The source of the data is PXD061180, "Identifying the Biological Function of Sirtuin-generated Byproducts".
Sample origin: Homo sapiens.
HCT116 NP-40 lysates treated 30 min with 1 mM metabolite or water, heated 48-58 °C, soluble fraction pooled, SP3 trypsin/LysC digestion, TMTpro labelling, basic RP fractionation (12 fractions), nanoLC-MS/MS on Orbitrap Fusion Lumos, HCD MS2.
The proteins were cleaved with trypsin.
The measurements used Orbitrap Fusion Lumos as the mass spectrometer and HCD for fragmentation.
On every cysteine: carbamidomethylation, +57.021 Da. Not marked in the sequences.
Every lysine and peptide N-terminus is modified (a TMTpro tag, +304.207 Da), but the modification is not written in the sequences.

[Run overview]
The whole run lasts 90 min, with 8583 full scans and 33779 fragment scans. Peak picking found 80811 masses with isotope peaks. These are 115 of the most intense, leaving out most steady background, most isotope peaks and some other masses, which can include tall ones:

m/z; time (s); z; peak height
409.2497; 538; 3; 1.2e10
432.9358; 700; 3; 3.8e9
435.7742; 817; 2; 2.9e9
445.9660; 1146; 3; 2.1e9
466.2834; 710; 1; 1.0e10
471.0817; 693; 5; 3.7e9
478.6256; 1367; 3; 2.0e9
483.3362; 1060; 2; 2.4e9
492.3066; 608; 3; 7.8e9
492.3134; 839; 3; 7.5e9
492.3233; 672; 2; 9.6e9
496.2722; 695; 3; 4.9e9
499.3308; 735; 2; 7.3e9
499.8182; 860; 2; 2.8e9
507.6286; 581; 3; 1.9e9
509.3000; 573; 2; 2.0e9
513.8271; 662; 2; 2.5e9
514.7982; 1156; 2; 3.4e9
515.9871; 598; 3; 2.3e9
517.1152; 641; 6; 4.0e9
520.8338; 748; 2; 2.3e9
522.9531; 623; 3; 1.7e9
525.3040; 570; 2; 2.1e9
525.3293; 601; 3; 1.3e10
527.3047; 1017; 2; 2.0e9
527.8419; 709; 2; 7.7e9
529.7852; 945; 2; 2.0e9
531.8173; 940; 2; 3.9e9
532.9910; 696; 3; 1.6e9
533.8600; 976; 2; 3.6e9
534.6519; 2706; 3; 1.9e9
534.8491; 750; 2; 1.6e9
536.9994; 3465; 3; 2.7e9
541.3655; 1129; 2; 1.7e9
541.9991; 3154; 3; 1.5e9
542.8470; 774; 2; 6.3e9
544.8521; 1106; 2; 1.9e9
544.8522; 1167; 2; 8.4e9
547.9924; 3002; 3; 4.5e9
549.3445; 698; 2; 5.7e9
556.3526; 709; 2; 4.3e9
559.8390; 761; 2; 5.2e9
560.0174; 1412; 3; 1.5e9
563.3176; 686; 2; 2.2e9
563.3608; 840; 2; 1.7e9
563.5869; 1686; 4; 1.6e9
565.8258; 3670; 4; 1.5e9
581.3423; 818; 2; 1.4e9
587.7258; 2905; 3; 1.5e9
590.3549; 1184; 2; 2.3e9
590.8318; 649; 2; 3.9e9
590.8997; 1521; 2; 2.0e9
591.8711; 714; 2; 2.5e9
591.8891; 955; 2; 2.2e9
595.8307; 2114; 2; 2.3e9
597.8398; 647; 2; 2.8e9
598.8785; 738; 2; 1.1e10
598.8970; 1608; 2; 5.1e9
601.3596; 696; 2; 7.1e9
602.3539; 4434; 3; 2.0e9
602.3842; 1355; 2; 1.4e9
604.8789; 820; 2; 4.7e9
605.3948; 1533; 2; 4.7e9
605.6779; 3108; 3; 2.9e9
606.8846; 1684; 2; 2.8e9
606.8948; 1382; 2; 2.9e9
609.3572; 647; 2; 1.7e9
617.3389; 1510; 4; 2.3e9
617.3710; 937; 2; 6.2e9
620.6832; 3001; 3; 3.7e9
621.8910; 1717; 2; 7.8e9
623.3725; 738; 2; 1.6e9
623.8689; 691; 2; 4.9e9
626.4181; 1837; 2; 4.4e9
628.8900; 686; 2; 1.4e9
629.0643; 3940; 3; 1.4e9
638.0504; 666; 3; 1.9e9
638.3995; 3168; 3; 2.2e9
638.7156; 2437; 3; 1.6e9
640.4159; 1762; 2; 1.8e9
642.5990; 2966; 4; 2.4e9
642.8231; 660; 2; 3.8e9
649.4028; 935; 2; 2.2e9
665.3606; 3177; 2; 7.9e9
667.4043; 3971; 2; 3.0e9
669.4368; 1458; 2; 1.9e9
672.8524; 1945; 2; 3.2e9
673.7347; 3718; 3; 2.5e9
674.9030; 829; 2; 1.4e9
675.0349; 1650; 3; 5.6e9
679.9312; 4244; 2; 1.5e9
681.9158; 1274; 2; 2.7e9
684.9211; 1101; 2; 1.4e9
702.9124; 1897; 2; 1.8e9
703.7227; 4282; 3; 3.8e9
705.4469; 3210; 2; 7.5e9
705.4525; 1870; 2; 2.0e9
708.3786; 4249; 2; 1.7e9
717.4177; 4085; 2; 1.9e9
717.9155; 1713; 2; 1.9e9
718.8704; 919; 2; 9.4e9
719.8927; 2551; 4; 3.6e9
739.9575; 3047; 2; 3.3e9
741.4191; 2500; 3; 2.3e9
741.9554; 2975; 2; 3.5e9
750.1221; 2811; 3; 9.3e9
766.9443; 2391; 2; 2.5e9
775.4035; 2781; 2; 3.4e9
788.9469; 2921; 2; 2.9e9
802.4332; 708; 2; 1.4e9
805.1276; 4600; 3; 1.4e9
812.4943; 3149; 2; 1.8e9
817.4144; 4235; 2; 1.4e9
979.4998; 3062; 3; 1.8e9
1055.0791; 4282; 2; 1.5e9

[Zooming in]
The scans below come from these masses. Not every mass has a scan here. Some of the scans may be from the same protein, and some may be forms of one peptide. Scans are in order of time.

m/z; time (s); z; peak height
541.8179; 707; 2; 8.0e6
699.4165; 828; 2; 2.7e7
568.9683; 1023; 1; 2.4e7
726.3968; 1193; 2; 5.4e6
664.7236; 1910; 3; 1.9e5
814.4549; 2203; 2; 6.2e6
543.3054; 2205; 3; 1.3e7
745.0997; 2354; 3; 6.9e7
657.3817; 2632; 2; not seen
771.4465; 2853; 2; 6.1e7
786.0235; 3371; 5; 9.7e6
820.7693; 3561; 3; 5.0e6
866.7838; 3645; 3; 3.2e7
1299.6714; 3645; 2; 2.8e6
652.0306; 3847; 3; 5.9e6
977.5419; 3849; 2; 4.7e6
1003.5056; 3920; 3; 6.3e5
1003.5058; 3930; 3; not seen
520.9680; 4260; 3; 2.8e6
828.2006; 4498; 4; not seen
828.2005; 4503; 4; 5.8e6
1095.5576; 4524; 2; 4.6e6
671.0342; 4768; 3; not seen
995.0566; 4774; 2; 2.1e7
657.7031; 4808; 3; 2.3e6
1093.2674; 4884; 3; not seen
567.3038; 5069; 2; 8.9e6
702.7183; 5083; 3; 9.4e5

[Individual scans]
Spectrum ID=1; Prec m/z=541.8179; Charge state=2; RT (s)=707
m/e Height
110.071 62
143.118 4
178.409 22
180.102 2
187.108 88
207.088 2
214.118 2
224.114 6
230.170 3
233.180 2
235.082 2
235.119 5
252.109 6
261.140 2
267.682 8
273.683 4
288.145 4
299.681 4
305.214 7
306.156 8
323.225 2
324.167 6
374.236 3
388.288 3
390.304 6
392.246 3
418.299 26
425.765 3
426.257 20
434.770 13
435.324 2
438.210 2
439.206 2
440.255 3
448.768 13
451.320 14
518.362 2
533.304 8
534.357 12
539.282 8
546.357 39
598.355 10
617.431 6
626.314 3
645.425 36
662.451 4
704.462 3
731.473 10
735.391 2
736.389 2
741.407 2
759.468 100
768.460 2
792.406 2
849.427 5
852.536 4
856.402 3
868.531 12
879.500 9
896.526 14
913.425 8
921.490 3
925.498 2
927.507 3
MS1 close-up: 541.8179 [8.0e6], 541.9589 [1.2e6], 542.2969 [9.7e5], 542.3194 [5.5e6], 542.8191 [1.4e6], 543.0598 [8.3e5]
Assigned peaks: y2 +PA at 187.108 | y3 +H at 324.167 | y4 +N at 438.210 | b1 +I at 418.299 | b2 +Q at 546.357 | b3 +V at 645.425 | b4 +N at 759.468 | b5 +H at 896.526 | b5²⁺ at 448.768 | y3-H2O at 306.156 | b5-NH3 at 879.500 | b5-NH3²⁺ at 440.255 | a1 at 390.304 | a2 at 518.362 | a3 at 617.431 | a4 at 731.473 | a5 at 868.531 | precursor-NH3²⁺ at 533.304 | internal VN at 214.118 | internal NH-CO at 224.114 | internal HP at 235.119 | internal NH at 252.109 | imm. H at 110.071 | cleaved tag at 305.214
ID: IQVNHPA, 0.90

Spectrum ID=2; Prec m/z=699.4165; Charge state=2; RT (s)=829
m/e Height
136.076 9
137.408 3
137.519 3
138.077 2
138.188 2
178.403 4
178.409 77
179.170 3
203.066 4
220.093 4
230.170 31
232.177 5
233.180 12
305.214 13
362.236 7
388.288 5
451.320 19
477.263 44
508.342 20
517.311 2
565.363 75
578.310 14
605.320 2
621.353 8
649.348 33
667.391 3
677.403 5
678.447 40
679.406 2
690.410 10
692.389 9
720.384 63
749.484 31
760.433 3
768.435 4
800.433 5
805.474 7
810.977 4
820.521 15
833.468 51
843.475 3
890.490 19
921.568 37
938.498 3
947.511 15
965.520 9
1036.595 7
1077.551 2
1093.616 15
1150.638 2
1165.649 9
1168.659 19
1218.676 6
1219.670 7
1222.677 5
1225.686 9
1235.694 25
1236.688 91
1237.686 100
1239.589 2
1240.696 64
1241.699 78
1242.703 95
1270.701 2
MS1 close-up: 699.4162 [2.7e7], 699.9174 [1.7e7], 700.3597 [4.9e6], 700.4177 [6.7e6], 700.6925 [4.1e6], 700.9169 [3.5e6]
Assigned peaks: y1 +K at 451.320 | y2 +G at 508.342 | y3 +G at 565.363 | y4 +L at 678.447 | y5 +A at 749.484 | y6 +A at 820.521 | y7 +T at 921.568 | y8 +D at 1036.595 | b1 +G at 362.236 | b2 +D at 477.263 | b3 +T at 578.310 | b4 +A at 649.348 | b5 +A at 720.384 | b6 +L at 833.468 | b7 +G at 890.490 | b8 +G at 947.511 | a4 at 621.353 | a5 at 692.389 | a6 at 805.474 | precursor-H2O²⁺ at 690.410 | cleaved tag at 305.214
ID: GDTAALGGK, 0.99

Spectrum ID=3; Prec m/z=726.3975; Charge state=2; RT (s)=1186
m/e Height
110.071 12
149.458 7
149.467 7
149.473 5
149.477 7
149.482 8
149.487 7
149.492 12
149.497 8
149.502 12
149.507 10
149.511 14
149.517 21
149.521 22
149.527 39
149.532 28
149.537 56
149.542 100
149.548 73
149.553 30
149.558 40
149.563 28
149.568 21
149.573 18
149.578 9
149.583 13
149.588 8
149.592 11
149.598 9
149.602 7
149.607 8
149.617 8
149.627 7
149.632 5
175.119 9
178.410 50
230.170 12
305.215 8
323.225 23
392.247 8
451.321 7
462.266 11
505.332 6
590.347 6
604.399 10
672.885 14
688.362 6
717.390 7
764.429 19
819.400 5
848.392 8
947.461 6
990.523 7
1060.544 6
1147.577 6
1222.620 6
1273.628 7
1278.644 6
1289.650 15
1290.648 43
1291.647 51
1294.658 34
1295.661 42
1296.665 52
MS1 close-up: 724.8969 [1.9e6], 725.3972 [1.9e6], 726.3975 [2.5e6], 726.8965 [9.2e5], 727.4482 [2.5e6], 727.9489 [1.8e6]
Assigned peaks: y1 +R at 175.119 | y4 +TVS at 462.266 | y6 +PE at 688.362 | y7 +C at 848.392 | y8 +V at 947.461 | y9 +L at 1060.544 | b1 +S at 392.247 | b2 +L at 505.332 | b3 +V at 604.399 | b4 +C at 764.429 | b6 +PE at 990.523 | precursor-H2O²⁺ at 717.390 | cleaved tag at 305.215
ID: SLVCPETVSR, 0.80

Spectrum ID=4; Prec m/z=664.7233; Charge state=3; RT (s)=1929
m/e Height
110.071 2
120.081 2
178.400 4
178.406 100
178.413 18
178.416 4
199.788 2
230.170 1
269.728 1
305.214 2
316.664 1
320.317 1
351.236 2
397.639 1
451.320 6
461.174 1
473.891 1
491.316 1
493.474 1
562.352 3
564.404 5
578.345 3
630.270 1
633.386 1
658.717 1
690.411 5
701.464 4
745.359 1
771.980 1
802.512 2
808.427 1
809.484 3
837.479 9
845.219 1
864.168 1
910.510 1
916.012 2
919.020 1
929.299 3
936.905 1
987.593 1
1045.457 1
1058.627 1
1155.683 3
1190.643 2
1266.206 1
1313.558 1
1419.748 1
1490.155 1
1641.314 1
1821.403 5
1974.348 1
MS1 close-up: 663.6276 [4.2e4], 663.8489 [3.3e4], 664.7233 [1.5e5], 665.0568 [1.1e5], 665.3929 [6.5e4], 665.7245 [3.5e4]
Assigned peaks: y1 +K at 451.320 | y2 +L at 564.404 | y3 +H at 701.464 | y3²⁺ at 351.236 | y4 +T at 802.512 | y6 +GQ at 987.593 | y7 +A at 1058.627 | y8 +P at 1155.683 | y8²⁺ at 578.345 | b2 +SV at 491.316 | b3 +A at 562.352 | b4 +A at 633.386 | b5 +G at 690.411 | b6 +F at 837.479 | b10 at 1190.643 | a6 at 809.484 | precursor-H2O³⁺ at 658.717 | imm. H at 110.071 | imm. F at 120.081 | cleaved tag at 305.214
ID: SVAAGFPAGQTHLK, 0.99

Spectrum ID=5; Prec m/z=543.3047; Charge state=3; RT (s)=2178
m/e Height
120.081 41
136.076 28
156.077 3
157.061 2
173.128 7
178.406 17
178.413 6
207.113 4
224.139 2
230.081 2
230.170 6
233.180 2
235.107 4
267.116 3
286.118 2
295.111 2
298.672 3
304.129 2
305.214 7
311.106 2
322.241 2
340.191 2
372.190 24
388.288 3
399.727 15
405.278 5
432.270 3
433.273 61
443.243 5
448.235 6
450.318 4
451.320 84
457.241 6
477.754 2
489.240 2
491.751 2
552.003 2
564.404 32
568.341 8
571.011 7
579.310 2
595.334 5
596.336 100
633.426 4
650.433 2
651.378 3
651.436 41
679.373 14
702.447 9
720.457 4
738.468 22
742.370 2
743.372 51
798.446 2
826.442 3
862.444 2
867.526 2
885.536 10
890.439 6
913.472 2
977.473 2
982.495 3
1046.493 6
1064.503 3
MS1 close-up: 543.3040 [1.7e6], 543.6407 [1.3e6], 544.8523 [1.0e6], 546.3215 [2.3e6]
Assigned peaks: y1 +K at 451.320 | y2 +L at 564.404 | y3 +S at 651.436 | y4 +S at 738.468 | y5 +F at 885.536 | b1 +Q at 433.273 | b2 +Y at 596.336 | b3 +M[Oxidation] at 743.372 | b4 +F at 890.439 | b5 +S at 977.473 | b6 +S at 1064.503 | y3-H2O at 633.426 | y4-H2O at 720.457 | y5-H2O at 867.526 | b2-NH3 at 579.310 | b3-CH4SO at 679.373 | b4-CH4SO at 826.442 | b5-CH4SO at 913.472 | b6-H2O at 1046.493 | a1 at 405.278 | a2 at 568.341 | a4 at 862.444 | internal FS-CO at 207.113 | internal FS at 235.107 | internal M[Oxidation]F-CO at 267.116 | internal M[Oxidation]F at 295.111 | internal YM[Oxidation] at 311.106 | imm. F at 120.081 | imm. Y at 136.076 | cleaved tag at 305.214
ID: QYM[Oxidation]FSSLK, 0.99

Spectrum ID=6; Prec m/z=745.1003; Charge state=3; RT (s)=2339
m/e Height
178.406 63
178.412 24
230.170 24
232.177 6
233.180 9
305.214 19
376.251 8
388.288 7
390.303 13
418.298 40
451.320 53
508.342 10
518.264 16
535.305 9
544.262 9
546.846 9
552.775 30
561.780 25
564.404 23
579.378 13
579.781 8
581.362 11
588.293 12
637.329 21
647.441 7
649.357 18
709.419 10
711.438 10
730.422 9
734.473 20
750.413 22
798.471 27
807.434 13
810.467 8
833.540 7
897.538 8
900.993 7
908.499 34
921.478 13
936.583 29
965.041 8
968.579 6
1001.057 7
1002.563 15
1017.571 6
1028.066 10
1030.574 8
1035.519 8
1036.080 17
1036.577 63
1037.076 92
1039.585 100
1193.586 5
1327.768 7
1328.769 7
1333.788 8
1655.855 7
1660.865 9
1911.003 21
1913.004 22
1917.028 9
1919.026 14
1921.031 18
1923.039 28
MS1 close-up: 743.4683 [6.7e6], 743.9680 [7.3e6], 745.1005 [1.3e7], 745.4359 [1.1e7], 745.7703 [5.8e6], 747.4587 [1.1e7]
Assigned peaks: y1 +K at 451.320 | y2 +Q at 579.378 | y5 +PFI at 936.583 | y6²⁺ +R at 546.846 | y12²⁺ at 908.499 | b1 +I at 418.298 | b2 +Y at 581.362 | b3 +Q at 709.419 | b4 +T at 810.467 | b8²⁺ at 649.357 | a1 at 390.303 | cleaved tag at 305.214
ID: IYQTTTERPFIQK, 0.99

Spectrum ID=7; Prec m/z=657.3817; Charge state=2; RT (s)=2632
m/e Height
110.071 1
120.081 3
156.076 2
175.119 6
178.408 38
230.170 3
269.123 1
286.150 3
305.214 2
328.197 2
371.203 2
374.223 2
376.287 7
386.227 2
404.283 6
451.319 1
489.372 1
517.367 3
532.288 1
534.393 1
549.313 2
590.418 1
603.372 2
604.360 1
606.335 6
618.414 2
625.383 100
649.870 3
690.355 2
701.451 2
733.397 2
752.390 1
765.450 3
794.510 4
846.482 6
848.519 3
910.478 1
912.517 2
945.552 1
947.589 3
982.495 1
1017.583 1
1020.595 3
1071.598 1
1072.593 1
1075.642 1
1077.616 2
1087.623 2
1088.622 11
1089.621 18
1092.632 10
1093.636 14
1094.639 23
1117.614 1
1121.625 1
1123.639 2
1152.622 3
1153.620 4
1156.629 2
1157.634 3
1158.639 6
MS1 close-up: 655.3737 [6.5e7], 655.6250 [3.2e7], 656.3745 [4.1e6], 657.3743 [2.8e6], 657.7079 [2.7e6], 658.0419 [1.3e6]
Assigned peaks: y1 +R at 175.119 | y4 +FVQ at 549.313 | y7 +ITM[Oxidation] at 910.478 | b1 +V at 404.283 | b2 +I at 517.367 | b3 +T at 618.414 | b4 +M[Oxidation] at 765.450 | b5 +F at 912.517 | y2-NH3 at 286.150 | y4-NH3 at 532.288 | y6-CH4SO at 733.397 | y7-CH4SO at 846.482 | b4-CH4SO at 701.451 | b5-CH4SO at 848.519 | b6-CH4SO at 947.589 | b7-CH4SO at 1075.642 | b7-H2O at 1121.625 | a1 at 376.287 | a2 at 489.372 | a3 at 590.418 | precursor-CH4SO²⁺ at 625.383 | imm. F at 120.081 | cleaved tag at 305.214
ID: VITM[Oxidation]FVQR, 0.90

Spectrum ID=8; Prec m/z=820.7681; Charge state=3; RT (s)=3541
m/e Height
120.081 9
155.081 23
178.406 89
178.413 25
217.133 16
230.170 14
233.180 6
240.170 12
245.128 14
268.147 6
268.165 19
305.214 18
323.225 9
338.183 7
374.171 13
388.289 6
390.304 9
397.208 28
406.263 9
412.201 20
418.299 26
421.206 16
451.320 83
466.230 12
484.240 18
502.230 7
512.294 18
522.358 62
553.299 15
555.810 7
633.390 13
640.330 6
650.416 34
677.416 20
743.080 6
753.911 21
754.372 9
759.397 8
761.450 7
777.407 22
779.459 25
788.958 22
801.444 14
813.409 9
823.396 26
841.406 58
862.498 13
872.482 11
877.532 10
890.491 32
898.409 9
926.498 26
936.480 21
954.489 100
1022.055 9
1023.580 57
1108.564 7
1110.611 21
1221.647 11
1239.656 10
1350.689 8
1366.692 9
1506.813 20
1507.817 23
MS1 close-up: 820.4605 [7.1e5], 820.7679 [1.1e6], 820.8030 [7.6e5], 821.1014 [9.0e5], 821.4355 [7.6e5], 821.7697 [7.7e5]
Assigned peaks: y1 +K at 451.320 | y2 +A at 522.358 | y3 +Q at 650.416 | y4 +E at 779.459 | y6 +PF at 1023.580 | y6²⁺ at 512.294 | y7 +S at 1110.611 | y7²⁺ at 555.810 | y8 +E at 1239.656 | y11 +PGI at 1506.813 | y11²⁺ at 753.911 | b1 +T at 406.263 | b2 +M[Oxidation] at 553.299 | b3 +S at 640.330 | b4 +N at 754.372 | b5 +S at 841.406 | b6 +I at 954.489 | b8 +PG at 1108.564 | b9 +I at 1221.647 | b10 +E at 1350.689 | y3-NH3 at 633.390 | y4-H2O at 761.450 | y12-H2O²⁺ at 801.444 | b5-CH4SO at 777.407 | b5-H2O at 823.396 | b6-CH4SO at 890.491 | b6-H2O at 936.480 | a5 at 813.409 | a6 at 926.498 | internal PG at 155.081 | internal PF-CO at 217.133 | internal PF at 245.128 | internal IPG at 268.165 | internal PFE at 374.171 | internal PGIE at 397.208 | internal PGIES at 484.240 | internal PFEQ at 502.230 | imm. F at 120.081 | cleaved tag at 305.214 | y11 13C at 1507.817
ID: TM[Oxidation]SNSIPGIESPFEQAK, 0.99

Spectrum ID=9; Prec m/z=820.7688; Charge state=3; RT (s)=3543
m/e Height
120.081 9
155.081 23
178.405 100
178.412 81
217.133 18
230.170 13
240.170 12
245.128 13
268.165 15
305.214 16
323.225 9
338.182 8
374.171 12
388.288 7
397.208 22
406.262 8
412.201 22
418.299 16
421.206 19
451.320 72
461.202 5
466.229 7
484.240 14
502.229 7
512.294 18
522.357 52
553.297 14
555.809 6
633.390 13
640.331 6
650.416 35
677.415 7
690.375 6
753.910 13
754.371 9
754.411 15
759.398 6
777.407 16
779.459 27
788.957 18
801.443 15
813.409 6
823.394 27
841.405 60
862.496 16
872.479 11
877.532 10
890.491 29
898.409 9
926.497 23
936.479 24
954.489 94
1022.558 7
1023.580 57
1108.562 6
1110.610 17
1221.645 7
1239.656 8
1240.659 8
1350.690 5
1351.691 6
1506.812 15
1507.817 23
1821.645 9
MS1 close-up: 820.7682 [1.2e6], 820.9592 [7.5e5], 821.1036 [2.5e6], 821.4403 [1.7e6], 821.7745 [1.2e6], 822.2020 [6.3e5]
Same precursor as scan 8 and at about the same time. The peaks in common include that scan's y4, y6, y6²⁺, y7, y7²⁺, y8, y11 and y11²⁺.
Assigned peaks: y1 +K at 451.320 | y2 +A at 522.357 | y3 +Q at 650.416 | y4 +E at 779.459 | y6 +PF at 1023.580 | y6²⁺ at 512.294 | y7 +S at 1110.610 | y7²⁺ at 555.809 | y8 +E at 1239.656 | y11 +PGI at 1506.812 | y11²⁺ at 753.910 | b1 +T at 406.262 | b2 +M[Oxidation] at 553.297 | b3 +S at 640.331 | b4 +N at 754.371 | b5 +S at 841.405 | b6 +I at 954.489 | b8 +PG at 1108.562 | b9 +I at 1221.645 | b10 +E at 1350.690 | y3-NH3 at 633.390 | y12-H2O²⁺ at 801.443 | b4-CH4SO at 690.375 | b5-CH4SO at 777.407 | b5-H2O at 823.394 | b6-CH4SO at 890.491 | b6-H2O at 936.479 | a5 at 813.409 | a6 at 926.497 | internal PG at 155.081 | internal PF-CO at 217.133 | internal PF at 245.128 | internal IPG at 268.165 | internal PFE at 374.171 | internal PGIE at 397.208 | internal ESPF at 461.202 | internal PGIES at 484.240 | internal PFEQ at 502.229 | imm. F at 120.081 | cleaved tag at 305.214 | y11²⁺ 13C at 754.411 | y8 13C at 1240.659 | b10 13C at 1351.691 | y11 13C at 1507.817
ID: TM[Oxidation]SNSIPGIESPFEQAK, 0.99

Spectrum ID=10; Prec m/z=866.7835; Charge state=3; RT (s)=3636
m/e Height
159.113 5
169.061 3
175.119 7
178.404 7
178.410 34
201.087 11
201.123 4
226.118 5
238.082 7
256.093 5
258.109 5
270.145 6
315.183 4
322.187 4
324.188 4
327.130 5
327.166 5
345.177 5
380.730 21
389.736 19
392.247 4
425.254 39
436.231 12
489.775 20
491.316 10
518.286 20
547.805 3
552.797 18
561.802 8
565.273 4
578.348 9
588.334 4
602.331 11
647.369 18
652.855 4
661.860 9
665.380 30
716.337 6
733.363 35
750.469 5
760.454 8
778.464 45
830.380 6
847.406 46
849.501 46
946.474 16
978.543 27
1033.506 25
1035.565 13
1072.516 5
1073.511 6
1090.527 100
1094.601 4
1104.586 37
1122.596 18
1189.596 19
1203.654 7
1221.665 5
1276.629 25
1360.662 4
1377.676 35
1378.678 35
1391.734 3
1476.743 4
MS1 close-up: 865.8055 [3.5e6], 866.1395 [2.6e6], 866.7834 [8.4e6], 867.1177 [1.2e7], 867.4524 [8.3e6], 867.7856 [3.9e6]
Assigned peaks: y1 +R at 175.119 | y2 +F at 322.187 | y3 +N at 436.231 | y4 +E at 565.273 | y6 +PA at 733.363 | y7 +N at 847.406 | y8 +V at 946.474 | y9 +S at 1033.506 | y10 +G at 1090.527 | y11 +V at 1189.596 | y12 +S at 1276.629 | y13 +T at 1377.676 | y14 +V at 1476.743 | b1 +S at 392.247 | b2 +V at 491.316 | b3 +S at 578.348 | b4 +S at 665.380 | b5 +L at 778.464 | b6 +A at 849.501 | b7 +E at 978.543 | b8 +G at 1035.565 | b9 +S at 1122.596 | b10 +V at 1221.665 | y6-NH3 at 716.337 | y7-NH3 at 830.380 | y10-H2O at 1072.516 | y10-NH3 at 1073.511 | b4-H2O at 647.369 | b5-H2O at 760.454 | b9-H2O at 1104.586 | b10-H2O at 1203.654 | b12-H2O at 1391.734 | a5 at 750.469 | a9 at 1094.601 | internal AE at 201.087 | internal SL at 201.123 | internal AEG at 258.109 | internal GSVT at 345.177 | y13 13C at 1378.678
ID: SVSSLAEGSVTSVGSVNPAENFR, 0.99

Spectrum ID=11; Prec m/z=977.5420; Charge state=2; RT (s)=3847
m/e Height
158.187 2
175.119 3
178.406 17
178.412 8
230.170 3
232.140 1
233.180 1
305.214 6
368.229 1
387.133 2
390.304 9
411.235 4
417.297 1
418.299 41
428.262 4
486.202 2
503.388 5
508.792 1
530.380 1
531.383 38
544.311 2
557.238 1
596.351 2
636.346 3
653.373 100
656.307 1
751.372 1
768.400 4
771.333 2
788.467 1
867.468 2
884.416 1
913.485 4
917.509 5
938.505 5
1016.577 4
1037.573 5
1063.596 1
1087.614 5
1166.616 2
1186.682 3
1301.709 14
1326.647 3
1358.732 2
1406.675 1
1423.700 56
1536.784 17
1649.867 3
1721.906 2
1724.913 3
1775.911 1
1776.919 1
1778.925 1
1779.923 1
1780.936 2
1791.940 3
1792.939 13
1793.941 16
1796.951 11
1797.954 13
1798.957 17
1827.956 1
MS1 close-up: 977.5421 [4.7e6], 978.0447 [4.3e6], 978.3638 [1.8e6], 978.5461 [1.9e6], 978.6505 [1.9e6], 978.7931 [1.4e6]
Assigned peaks: y1 +R at 175.119 | y2 +G at 232.140 | y4 +PV at 428.262 | y6 +PA at 596.351 | y7 +G at 653.373 | y8 +D at 768.400 | y9 +V at 867.468 | y10 +A at 938.505 | y11 +V at 1037.573 | y12 +E at 1166.616 | y13 +C at 1326.647 | y14 +P at 1423.700 | y15 +L at 1536.784 | b1 +L at 418.299 | b2 +L at 531.383 | b4 +PC at 788.467 | b5 +E at 917.509 | b6 +V at 1016.577 | b7 +A at 1087.614 | b8 +V at 1186.682 | b9 +D at 1301.709 | b10 +G at 1358.732 | y4-NH3 at 411.235 | y7-NH3 at 636.346 | y8-NH3 at 751.372 | y14-NH3 at 1406.675 | a1 at 390.304 | a2 at 503.388 | internal PCE at 387.133 | internal PCEV at 486.202 | internal PCEVA at 557.238 | internal PCEVAV at 656.307 | cleaved tag at 305.214
ID: LLPCEVAVDGPAPVGR, 0.99

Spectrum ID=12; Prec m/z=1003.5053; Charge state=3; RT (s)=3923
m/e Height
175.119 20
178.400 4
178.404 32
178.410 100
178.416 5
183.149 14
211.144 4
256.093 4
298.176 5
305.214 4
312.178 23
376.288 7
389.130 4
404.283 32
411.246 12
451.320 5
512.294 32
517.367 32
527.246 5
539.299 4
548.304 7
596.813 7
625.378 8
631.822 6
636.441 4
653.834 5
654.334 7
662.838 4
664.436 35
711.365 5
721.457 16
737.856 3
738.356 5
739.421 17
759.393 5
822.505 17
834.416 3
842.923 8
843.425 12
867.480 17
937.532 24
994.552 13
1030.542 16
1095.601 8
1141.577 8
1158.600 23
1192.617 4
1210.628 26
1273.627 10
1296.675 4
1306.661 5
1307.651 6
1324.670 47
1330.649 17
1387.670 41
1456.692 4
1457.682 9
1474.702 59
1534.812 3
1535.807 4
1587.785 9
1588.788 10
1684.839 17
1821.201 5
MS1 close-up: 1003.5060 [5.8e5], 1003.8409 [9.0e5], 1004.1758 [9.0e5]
Assigned peaks: y1 +R at 175.119 | y2 +H at 312.178 | y3 +V at 411.246 | y4 +T at 512.294 | y5 +I at 625.378 | y6 +N at 739.421 | y7 +Q at 867.480 | y8 +Y at 1030.542 | y9 +Q at 1158.600 | y10 +D at 1273.627 | y11 +G at 1330.649 | y12 +G at 1387.670 | y13 +S at 1474.702 | y13²⁺ at 737.856 | y14 +L at 1587.785 | y15 +P at 1684.839 | y15²⁺ at 842.923 | b1 +V at 404.283 | b2 +L at 517.367 | b3 +F at 664.436 | b4 +G at 721.457 | b5 +T at 822.505 | b6 +D at 937.532 | b7 +G at 994.552 | b8 +T at 1095.601 | b9 +D at 1210.628 | b10 +N at 1324.670 | b12 +PL at 1534.812 | y9-NH3 at 1141.577 | y13-H2O at 1456.692 | y13-NH3 at 1457.682 | y15-NH3²⁺ at 834.416 | b9-H2O at 1192.617 | b10-H2O at 1306.661 | b10-NH3 at 1307.651 | a1 at 376.288 | a3 at 636.441 | a10 at 1296.675 | internal PL-CO at 183.149 | internal PL at 211.144 | internal PLS at 298.176 | internal DGTD at 389.130 | internal PLSGGD at 527.246 | cleaved tag at 305.214 | y13²⁺ 13C at 738.356 | y15²⁺ 13C at 843.425 | b12 13C at 1535.807 | y14 13C at 1588.788
ID: VLFGTDGTDNPLSGGDQYQNITVHR, 0.99

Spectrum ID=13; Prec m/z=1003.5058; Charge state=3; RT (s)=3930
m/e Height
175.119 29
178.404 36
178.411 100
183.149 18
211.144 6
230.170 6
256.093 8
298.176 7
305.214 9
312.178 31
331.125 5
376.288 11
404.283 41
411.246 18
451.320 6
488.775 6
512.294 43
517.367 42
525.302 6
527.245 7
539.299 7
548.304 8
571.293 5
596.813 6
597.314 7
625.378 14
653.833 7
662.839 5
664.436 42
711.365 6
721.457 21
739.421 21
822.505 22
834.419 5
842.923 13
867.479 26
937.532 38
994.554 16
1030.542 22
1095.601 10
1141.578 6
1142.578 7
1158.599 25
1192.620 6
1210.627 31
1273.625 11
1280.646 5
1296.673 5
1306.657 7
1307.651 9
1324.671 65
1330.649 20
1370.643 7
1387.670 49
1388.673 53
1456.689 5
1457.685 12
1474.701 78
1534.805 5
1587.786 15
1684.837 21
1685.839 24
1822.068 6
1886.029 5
Same precursor as scan 12 and at about the same time. The peaks in common include scan 12's y9, y10, y11, y12, y13, y14, y15 and y15²⁺.
Assigned peaks: y1 +R at 175.119 | y2 +H at 312.178 | y3 +V at 411.246 | y4 +T at 512.294 | y5 +I at 625.378 | y6 +N at 739.421 | y7 +Q at 867.479 | y8 +Y at 1030.542 | y9 +Q at 1158.599 | y10 +D at 1273.625 | y11 +G at 1330.649 | y12 +G at 1387.670 | y13 +S at 1474.701 | y14 +L at 1587.786 | y15 +P at 1684.837 | y15²⁺ at 842.923 | b1 +V at 404.283 | b2 +L at 517.367 | b3 +F at 664.436 | b4 +G at 721.457 | b5 +T at 822.505 | b6 +D at 937.532 | b7 +G at 994.554 | b8 +T at 1095.601 | b9 +D at 1210.627 | b10 +N at 1324.671 | b12 +PL at 1534.805 | y9-NH3 at 1141.578 | y9-NH3²⁺ at 571.293 | y12-NH3 at 1370.643 | y13-H2O at 1456.689 | y13-NH3 at 1457.685 | b9-H2O at 1192.620 | b10-H2O at 1306.657 | b10-NH3 at 1307.651 | a1 at 376.288 | a10 at 1296.673 | internal PL-CO at 183.149 | internal PL at 211.144 | internal PLS at 298.176 | internal TDN at 331.125 | internal PLSGGD at 527.245 | cleaved tag at 305.214 | y9-NH3 13C at 1142.578 | y12 13C at 1388.673 | y15 13C at 1685.839
ID: VLFGTDGTDNPLSGGDQYQNITVHR, 0.99

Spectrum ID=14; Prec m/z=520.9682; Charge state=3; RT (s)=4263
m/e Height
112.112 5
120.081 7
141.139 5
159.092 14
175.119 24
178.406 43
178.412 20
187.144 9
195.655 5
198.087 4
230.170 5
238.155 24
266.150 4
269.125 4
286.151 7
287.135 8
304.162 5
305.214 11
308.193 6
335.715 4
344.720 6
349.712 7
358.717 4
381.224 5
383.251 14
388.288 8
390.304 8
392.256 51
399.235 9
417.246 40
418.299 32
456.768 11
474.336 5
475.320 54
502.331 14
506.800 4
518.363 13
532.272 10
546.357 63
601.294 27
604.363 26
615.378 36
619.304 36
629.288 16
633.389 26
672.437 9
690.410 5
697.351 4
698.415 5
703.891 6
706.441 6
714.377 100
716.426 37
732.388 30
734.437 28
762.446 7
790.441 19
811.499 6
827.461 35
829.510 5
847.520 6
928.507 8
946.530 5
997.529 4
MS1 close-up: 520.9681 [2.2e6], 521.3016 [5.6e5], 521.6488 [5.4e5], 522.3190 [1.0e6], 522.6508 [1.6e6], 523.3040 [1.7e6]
Assigned peaks: y1 +R at 175.119 | y2 +E at 304.162 | y3 +I at 417.246 | y4 +D at 532.272 | y5 +S[Dehydrated] at 601.294 | y6 +L at 714.377 | y7 +L at 827.461 | y8 +T at 928.507 | b1 +I at 418.299 | b2 +G at 475.320 | b3 +A at 546.357 | b4 +S at 633.389 | b5 +T at 734.437 | b6 +L at 847.520 | y2-H2O at 286.151 | y2-NH3 at 287.135 | y3-H2O at 399.235 | y6-NH3 at 697.351 | y9-H2O at 997.529 | b4-H2O at 615.378 | b5-H2O at 716.426 | b6-H2O at 829.510 | a1 at 390.304 | a3 at 518.363 | a5 at 706.441 | cleaved tag at 305.214
ID: IGASTLLS[Dehydrated]DIER, 0.40; or IGAST[Dehydrated]LLSDIER, 0.30; or IGASTLLSD[Dehydrated]IER, 0.05
The peaks do not settle the modification site.

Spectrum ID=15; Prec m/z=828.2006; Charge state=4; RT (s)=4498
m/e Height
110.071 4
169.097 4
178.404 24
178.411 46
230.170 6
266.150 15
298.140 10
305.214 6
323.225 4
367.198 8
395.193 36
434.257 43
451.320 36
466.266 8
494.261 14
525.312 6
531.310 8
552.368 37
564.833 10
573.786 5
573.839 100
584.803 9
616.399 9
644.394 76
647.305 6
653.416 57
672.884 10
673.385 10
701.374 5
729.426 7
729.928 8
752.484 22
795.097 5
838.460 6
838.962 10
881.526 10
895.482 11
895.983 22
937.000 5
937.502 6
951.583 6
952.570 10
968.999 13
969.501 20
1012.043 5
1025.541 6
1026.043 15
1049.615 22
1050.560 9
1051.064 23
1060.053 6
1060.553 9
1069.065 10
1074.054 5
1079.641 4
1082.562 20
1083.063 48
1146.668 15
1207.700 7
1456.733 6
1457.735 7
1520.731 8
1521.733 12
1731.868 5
Assigned peaks: y1 +K at 451.320 | y2 +T at 552.368 | y3 +T at 653.416 | y4 +V at 752.484 | y5 +E at 881.526 | y6 +A at 952.570 | y7 +P at 1049.615 | y7²⁺ at 525.312 | y8 +P at 1146.668 | y8²⁺ at 573.839 | b1 +E at 434.257 | b2 +P at 531.310 | b3 +L at 644.394 | b6 +PPI at 951.583 | b7 +Q at 1079.641 | b8 +Q at 1207.700 | b9²⁺ +H at 672.884 | b10²⁺ +I at 729.426 | b11²⁺ +W[Dioxidation] at 838.460 | b12²⁺ +N at 895.482 | b13²⁺ +M[Oxidation] at 968.999 | b14²⁺ +L at 1025.541 | b15²⁺ +N at 1082.562 | y8-H2O²⁺ at 564.833 | b15-NH3²⁺ at 1074.054 | a3 at 616.399 | internal PA at 169.097 | internal PPA at 266.150 | internal PAE at 298.140 | internal PPAE at 395.193 | internal PPAEV at 494.261 | internal PPIQQH at 701.374 | imm. H at 110.071 | cleaved tag at 305.214 | b9²⁺ 13C at 673.385 | b10²⁺ 13C at 729.928 | b11²⁺ 13C at 838.962 | b12²⁺ 13C at 895.983 | b13²⁺ 13C at 969.501 | b14²⁺ 13C at 1026.043 | b15²⁺ 13C at 1083.063
ID: EPLPPIQQHIW[Dioxidation]NM[Oxidation]LNPPAEVTTK, 0.90

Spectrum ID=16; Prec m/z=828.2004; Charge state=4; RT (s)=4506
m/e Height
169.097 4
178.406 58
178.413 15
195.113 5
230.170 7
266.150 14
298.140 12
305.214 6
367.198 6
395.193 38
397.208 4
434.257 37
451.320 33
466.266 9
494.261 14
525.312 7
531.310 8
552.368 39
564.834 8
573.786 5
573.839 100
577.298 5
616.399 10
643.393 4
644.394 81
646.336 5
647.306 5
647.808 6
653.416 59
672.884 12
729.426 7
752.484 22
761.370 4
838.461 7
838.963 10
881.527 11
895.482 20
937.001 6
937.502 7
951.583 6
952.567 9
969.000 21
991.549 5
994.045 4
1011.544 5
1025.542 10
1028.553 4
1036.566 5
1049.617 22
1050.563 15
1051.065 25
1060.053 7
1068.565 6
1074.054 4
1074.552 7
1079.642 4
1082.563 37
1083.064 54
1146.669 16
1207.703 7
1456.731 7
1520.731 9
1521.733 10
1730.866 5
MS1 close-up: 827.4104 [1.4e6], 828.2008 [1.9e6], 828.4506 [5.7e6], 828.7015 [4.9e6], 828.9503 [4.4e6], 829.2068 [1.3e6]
Same precursor as scan 15 and at about the same time. Shared peaks include scan 15's y3, y4, y5, y6, y7, y7²⁺, y8 and y8²⁺.
Assigned peaks: y1 +K at 451.320 | y2 +T at 552.368 | y3 +T at 653.416 | y4 +V at 752.484 | y5 +E at 881.527 | y6 +A at 952.567 | y7 +P at 1049.617 | y7²⁺ at 525.312 | y8 +P at 1146.669 | y8²⁺ at 573.839 | b1 +E at 434.257 | b2 +P at 531.310 | b3 +L at 644.394 | b6 +PPI at 951.583 | b7 +Q at 1079.642 | b8 +Q at 1207.703 | b9²⁺ +H at 672.884 | b10²⁺ +I at 729.426 | b11²⁺ +W[Dioxidation] at 838.461 | b12²⁺ +N at 895.482 | b13²⁺ +M[Oxidation] at 969.000 | b14²⁺ +L at 1025.542 | b15²⁺ +N at 1082.563 | y8-H2O²⁺ at 564.834 | b15-NH3²⁺ at 1074.054 | a3 at 616.399 | internal PA at 169.097 | internal PP at 195.113 | internal PPA at 266.150 | internal PAE at 298.140 | internal PPAE at 395.193 | internal PAEV at 397.208 | internal PPAEV at 494.261 | cleaved tag at 305.214 | b11²⁺ 13C at 838.963 | b15-NH3²⁺ 13C at 1074.552 | b15²⁺ 13C at 1083.064
ID: EPLPPIQQHIW[Dioxidation]NM[Oxidation]LNPPAEVTTK, 0.90

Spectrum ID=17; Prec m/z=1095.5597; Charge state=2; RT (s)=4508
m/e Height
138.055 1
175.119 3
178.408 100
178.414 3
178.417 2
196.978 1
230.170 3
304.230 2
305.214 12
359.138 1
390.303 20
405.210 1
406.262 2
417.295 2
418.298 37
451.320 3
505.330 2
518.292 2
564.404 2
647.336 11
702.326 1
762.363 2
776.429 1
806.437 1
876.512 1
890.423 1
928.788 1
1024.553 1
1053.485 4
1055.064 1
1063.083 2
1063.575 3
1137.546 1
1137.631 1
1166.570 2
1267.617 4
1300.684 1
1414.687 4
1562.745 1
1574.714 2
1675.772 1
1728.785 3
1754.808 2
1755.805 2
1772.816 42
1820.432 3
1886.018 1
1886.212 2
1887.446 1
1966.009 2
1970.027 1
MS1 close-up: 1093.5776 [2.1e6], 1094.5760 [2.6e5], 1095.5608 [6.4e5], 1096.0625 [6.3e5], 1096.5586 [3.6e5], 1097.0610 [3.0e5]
Assigned peaks: y1 +R at 175.119 | y3 +TE at 405.210 | y4 +I at 518.292 | y5 +E at 647.336 | y6 +D at 762.363 | y7 +Q at 890.423 | y8 +Y at 1053.485 | y9 +L at 1166.570 | y10 +T at 1267.617 | y11 +F at 1414.687 | y12 +C at 1574.714 | y13 +T at 1675.772 | y14 +P at 1772.816 | b1 +I at 418.298 | b4 +PTC at 776.429 | b6 +FT at 1024.553 | b7 +L at 1137.631 | b8 +Y at 1300.684 | y14-H2O at 1754.808 | y14-NH3 at 1755.805 | a1 at 390.303 | internal PTC at 359.138 | cleaved tag at 305.214
ID: IPTCFTLYQDEITER, 0.99

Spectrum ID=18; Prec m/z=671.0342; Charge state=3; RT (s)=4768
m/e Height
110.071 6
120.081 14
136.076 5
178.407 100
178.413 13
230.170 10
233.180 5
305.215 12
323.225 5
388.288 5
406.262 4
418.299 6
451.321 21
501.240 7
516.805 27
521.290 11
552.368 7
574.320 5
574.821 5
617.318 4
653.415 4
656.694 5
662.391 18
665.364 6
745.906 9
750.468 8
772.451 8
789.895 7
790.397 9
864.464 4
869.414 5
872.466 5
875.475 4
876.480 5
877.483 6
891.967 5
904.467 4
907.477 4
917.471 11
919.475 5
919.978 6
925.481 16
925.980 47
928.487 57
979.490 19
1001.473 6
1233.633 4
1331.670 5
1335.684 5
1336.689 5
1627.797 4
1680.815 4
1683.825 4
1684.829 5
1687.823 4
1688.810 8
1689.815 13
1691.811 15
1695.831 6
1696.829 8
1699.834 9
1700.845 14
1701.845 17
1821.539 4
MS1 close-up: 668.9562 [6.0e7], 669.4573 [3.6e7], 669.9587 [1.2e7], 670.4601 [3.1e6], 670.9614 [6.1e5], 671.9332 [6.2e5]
Assigned peaks: y1 +K at 451.321 | y2 +T at 552.368 | y3 +T at 653.415 | y4 +P at 750.468 | y7²⁺ +D[Cation:Na]LF at 574.320 | y10²⁺ +TLE at 745.906 | b1 +T at 406.262 | b2 +D at 521.290 | b5 +TLE at 864.464 | b6 +D[Cation:Na] at 1001.473 | precursor-NH3³⁺ at 665.364 | imm. F at 120.081 | cleaved tag at 305.215 | y7²⁺ 13C at 574.821
ID: TDTLEDLFPTTK, carrying a sodium ion in place of a proton (+21.982 Da) at an undetermined site, 0.40

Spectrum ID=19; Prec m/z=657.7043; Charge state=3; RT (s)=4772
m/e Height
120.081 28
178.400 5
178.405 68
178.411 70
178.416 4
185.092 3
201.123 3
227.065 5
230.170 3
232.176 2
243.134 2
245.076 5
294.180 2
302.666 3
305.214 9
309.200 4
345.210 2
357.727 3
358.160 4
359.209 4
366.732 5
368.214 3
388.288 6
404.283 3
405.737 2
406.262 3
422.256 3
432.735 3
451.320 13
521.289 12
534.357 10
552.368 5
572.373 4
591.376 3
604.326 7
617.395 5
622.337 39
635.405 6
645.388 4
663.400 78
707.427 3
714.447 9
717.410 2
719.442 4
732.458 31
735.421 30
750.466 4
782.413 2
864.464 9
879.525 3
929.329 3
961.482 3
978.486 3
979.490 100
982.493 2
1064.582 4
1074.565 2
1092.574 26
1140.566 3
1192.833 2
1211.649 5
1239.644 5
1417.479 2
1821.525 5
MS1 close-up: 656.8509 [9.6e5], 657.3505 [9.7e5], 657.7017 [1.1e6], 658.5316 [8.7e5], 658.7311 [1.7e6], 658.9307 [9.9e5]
Assigned peaks: y1 +K at 451.320 | y2 +T at 552.368 | y3 +T[Dehydrated] at 635.405 | y4 +P at 732.458 | y4²⁺ at 366.732 | y5 +F at 879.525 | b1 +T at 406.262 | b2 +D at 521.289 | b3 +T at 622.337 | b4 +L at 735.421 | b5 +E at 864.464 | b6 +D at 979.490 | b7 +L at 1092.574 | b8 +F at 1239.644 | y2-H2O at 534.357 | y3-H2O at 617.395 | y3-H2O²⁺ at 309.200 | y4-H2O at 714.447 | y4-H2O²⁺ at 357.727 | b3-H2O at 604.326 | b4-H2O at 717.410 | b6-H2O at 961.482 | b7-H2O at 1074.565 | a4 at 707.427 | a7 at 1064.582 | a8 at 1211.649 | internal T[Dehydrated]T at 185.092 | internal ED-H2O at 227.065 | internal LE at 243.134 | internal ED at 245.076 | internal LED at 358.160 | imm. F at 120.081 | cleaved tag at 305.214
ID: TDTLEDLFPT[Dehydrated]TK, 0.80; or TDTLEDLFPTT[Dehydrated]K, 0.10
The peaks do not settle the modification site.

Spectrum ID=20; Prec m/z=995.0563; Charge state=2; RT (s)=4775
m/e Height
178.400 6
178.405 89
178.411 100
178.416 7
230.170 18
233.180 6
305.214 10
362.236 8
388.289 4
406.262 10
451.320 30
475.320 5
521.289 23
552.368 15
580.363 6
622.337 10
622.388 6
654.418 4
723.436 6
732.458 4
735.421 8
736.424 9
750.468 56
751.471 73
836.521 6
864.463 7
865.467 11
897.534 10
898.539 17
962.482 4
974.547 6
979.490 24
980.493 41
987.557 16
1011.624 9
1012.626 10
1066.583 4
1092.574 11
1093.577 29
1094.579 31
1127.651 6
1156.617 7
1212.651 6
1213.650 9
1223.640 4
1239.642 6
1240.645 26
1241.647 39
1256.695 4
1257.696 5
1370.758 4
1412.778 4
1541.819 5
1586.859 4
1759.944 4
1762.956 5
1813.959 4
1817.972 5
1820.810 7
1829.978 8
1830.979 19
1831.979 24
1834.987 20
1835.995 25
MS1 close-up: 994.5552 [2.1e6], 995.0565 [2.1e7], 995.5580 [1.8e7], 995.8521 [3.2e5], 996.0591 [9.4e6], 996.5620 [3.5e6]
Assigned peaks: y1 +K at 451.320 | y2 +T at 552.368 | y4 +PT at 750.468 | y5 +F at 897.534 | b1 +T at 406.262 | b2 +D at 521.289 | b3 +T at 622.337 | b4 +L at 735.421 | b5 +E at 864.463 | b6 +D at 979.490 | b7 +L at 1092.574 | b8 +F at 1239.642 | y4-H2O at 732.458 | cleaved tag at 305.214
ID: TDTLEDLFPTTK, 0.99

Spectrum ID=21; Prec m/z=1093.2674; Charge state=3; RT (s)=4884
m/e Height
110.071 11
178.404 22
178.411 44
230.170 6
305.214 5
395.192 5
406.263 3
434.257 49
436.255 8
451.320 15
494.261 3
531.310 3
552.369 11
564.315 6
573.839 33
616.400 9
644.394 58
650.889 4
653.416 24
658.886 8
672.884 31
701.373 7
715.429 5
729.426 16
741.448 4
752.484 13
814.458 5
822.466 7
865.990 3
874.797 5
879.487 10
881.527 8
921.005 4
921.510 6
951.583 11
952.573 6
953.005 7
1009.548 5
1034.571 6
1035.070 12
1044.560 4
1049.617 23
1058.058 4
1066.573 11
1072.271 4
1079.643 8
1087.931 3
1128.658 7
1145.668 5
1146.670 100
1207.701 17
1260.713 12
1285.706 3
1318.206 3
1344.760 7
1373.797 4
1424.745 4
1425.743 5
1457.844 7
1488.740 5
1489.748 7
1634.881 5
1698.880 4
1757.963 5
Against scan 16, the neutral mass is about 31.99 Da lighter. Shared peaks include that scan's y1, y2, y3, y4, y5, y7, y8 and y8²⁺. Shifted by that mass, divided by the ion's charge: scan 16's b11²⁺ to 822.466, b12²⁺ to 879.487, b13²⁺ to 953.005, b14²⁺ to 1009.548, b15²⁺ to 1066.573.
Assigned peaks: y1 +K at 451.320 | y2 +T at 552.369 | y3 +T at 653.416 | y4 +V at 752.484 | y5 +E at 881.527 | y7 +PA at 1049.617 | y8 +P at 1146.670 | y8²⁺ at 573.839 | y9 +N at 1260.713 | y10 +L at 1373.797 | y12 +NM[Oxidation] at 1634.881 | b1 +E at 434.257 | b2 +P at 531.310 | b3 +L at 644.394 | b4 +P at 741.448 | b6 +PI at 951.583 | b7 +Q at 1079.643 | b8 +Q at 1207.701 | b9 +H at 1344.760 | b9²⁺ at 672.884 | b10 +I at 1457.844 | b10²⁺ at 729.426 | b11²⁺ +W at 822.466 | b12 +N at 1757.963 | b12²⁺ at 879.487 | b13²⁺ +M[Oxidation] at 953.005 | b14²⁺ +L at 1009.548 | b15²⁺ +N at 1066.573 | y8-H2O at 1128.658 | b15-NH3²⁺ at 1058.058 | a1 at 406.263 | a3 at 616.400 | internal PPAE at 395.192 | internal PPIQ at 436.255 | internal PPAEV at 494.261 | internal PPIQQ at 564.315 | internal PPIQQH at 701.373 | imm. H at 110.071 | cleaved tag at 305.214
ID: EPLPPIQQHIWNM[Oxidation]LNPPAEVTTK, 0.99

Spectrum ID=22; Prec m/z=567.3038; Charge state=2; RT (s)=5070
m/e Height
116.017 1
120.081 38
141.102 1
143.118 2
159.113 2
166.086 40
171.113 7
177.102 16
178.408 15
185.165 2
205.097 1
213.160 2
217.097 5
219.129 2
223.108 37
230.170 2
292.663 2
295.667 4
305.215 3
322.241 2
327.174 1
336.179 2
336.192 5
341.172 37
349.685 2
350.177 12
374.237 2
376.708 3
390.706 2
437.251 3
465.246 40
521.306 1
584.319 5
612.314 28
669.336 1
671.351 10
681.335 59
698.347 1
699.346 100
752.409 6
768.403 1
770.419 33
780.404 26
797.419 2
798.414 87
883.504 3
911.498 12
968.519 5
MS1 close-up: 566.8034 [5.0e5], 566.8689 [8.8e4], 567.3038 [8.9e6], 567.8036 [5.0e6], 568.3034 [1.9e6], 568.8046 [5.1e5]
Assigned peaks: y1 +F at 166.086 | y2 +G at 223.108 | y3 +L at 336.192 | b1 +C at 465.246 | b2 +F at 612.314 | b3 +S at 699.346 | b4 +V at 798.414 | b5 +L at 911.498 | b6 +G at 968.519 | y2-H2O at 205.097 | b3-H2O at 681.335 | b4-H2O at 780.404 | a1 at 437.251 | a2 at 584.319 | a3 at 671.351 | a4 at 770.419 | a5 at 883.504 | internal LG-CO at 143.118 | internal LG at 171.113 | internal VL-CO at 185.165 | internal VL at 213.160 | imm. F at 120.081 | cleaved tag at 305.215
ID: CFSVLGF, 0.99

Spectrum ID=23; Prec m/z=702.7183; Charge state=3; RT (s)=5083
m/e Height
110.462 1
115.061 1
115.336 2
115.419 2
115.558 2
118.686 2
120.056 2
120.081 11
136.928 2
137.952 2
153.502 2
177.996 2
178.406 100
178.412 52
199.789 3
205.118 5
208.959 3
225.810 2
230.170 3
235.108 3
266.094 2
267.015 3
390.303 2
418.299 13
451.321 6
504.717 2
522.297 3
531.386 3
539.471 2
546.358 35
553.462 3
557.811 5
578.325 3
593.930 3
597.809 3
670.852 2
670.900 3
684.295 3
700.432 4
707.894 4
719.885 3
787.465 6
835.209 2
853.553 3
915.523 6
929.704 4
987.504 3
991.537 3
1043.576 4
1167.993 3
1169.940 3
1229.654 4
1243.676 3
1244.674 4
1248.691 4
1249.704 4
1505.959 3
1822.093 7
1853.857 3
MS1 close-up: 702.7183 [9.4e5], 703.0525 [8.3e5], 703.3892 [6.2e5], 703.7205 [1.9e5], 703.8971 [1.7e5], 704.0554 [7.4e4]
Assigned peaks: y2 +VS at 205.118 | b1 +I at 418.299 | b2 +Q at 546.358 | b4 +PG at 700.432 | b5 +S at 787.465 | b6 +Q at 915.523 | b7 +Q at 1043.576 | b9 +AD at 1229.654 | a1 at 390.303 | imm. F at 120.081
ID: IQPGSQQADFLDALIVS, 0.99

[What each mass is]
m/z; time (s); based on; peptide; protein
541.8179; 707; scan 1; IQVNHPA; DERA
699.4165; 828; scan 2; GDTAALGGK; CNPY3
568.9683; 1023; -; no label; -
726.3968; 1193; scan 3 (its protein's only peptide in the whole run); SLVCPETVSR (uncertain); NR2C2AP, if the peptide is right (rests on one peptide)
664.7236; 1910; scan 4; SVAAGFPAGQTHLK; DERA
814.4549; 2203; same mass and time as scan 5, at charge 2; QYM[Oxidation]FSSLK; XRCC5
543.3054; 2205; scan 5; QYM[Oxidation]FSSLK; XRCC5
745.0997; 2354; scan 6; IYQTTTERPFIQK; ATG5
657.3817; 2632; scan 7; VITM[Oxidation]FVQR; XRCC5
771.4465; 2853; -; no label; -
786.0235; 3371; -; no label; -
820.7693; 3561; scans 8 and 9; TM[Oxidation]SNSIPGIESPFEQAK; XRCC5
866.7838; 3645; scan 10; SVSSLAEGSVTSVGSVNPAENFR; XRCC5
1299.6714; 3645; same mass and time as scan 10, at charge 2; SVSSLAEGSVTSVGSVNPAENFR; XRCC5
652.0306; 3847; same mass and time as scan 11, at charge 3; LLPCEVAVDGPAPVGR; RNASEH2C
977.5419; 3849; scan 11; LLPCEVAVDGPAPVGR; RNASEH2C
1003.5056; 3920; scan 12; VLFGTDGTDNPLSGGDQYQNITVHR; XRCC5
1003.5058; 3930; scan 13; VLFGTDGTDNPLSGGDQYQNITVHR; XRCC5
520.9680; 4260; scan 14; IGASTLLS[Dehydrated]DIER (only a guess); DERA, if the peptide is right
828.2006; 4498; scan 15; EPLPPIQQHIW[Dioxidation]NM[Oxidation]LNPPAEVTTK; XRCC5
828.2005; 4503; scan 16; EPLPPIQQHIW[Dioxidation]NM[Oxidation]LNPPAEVTTK; XRCC5
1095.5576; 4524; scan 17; IPTCFTLYQDEITER; ATG5
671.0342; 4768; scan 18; TDTLEDLFPTTK, carrying a sodium ion in place of a proton (+21.982 Da) at an undetermined site (only a guess); XRCC5, if the peptide is right
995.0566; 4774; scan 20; TDTLEDLFPTTK; XRCC5
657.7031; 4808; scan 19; TDTLEDLFPT[Dehydrated]TK (site uncertain); XRCC5
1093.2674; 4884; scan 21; EPLPPIQQHIWNM[Oxidation]LNPPAEVTTK; XRCC5
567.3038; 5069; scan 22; CFSVLGF; XRCC5
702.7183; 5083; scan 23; IQPGSQQADFLDALIVS; XRCC5

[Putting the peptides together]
- Scans 1 and 4: 2 peptides of Deoxyribose-phosphate aldolase (DERA, Q9Y315). These scans cover residues 18-24 and 124-137 of its 318 residues. Scan 14 may belong here too.
- Scans 5, 7, 8, 9, 10, 12, 13, 15, 16, 19, 20, 21, 22 and 23: 9 peptides of X-ray repair cross-complementing protein 5 (XRCC5, P13010). These scans cover residues 19-35, 37-44, 57-81, 98-114, 339-345, 432-439, 470-481, 503-525 and 577-599 of its 732 residues. Scan 18 may belong here too.
- Scans 6 and 17: 2 peptides of Autophagy protein 5 (ATG5, Q9H1Y0). These scans cover residues 16-30 and 189-201 of its 275 residues.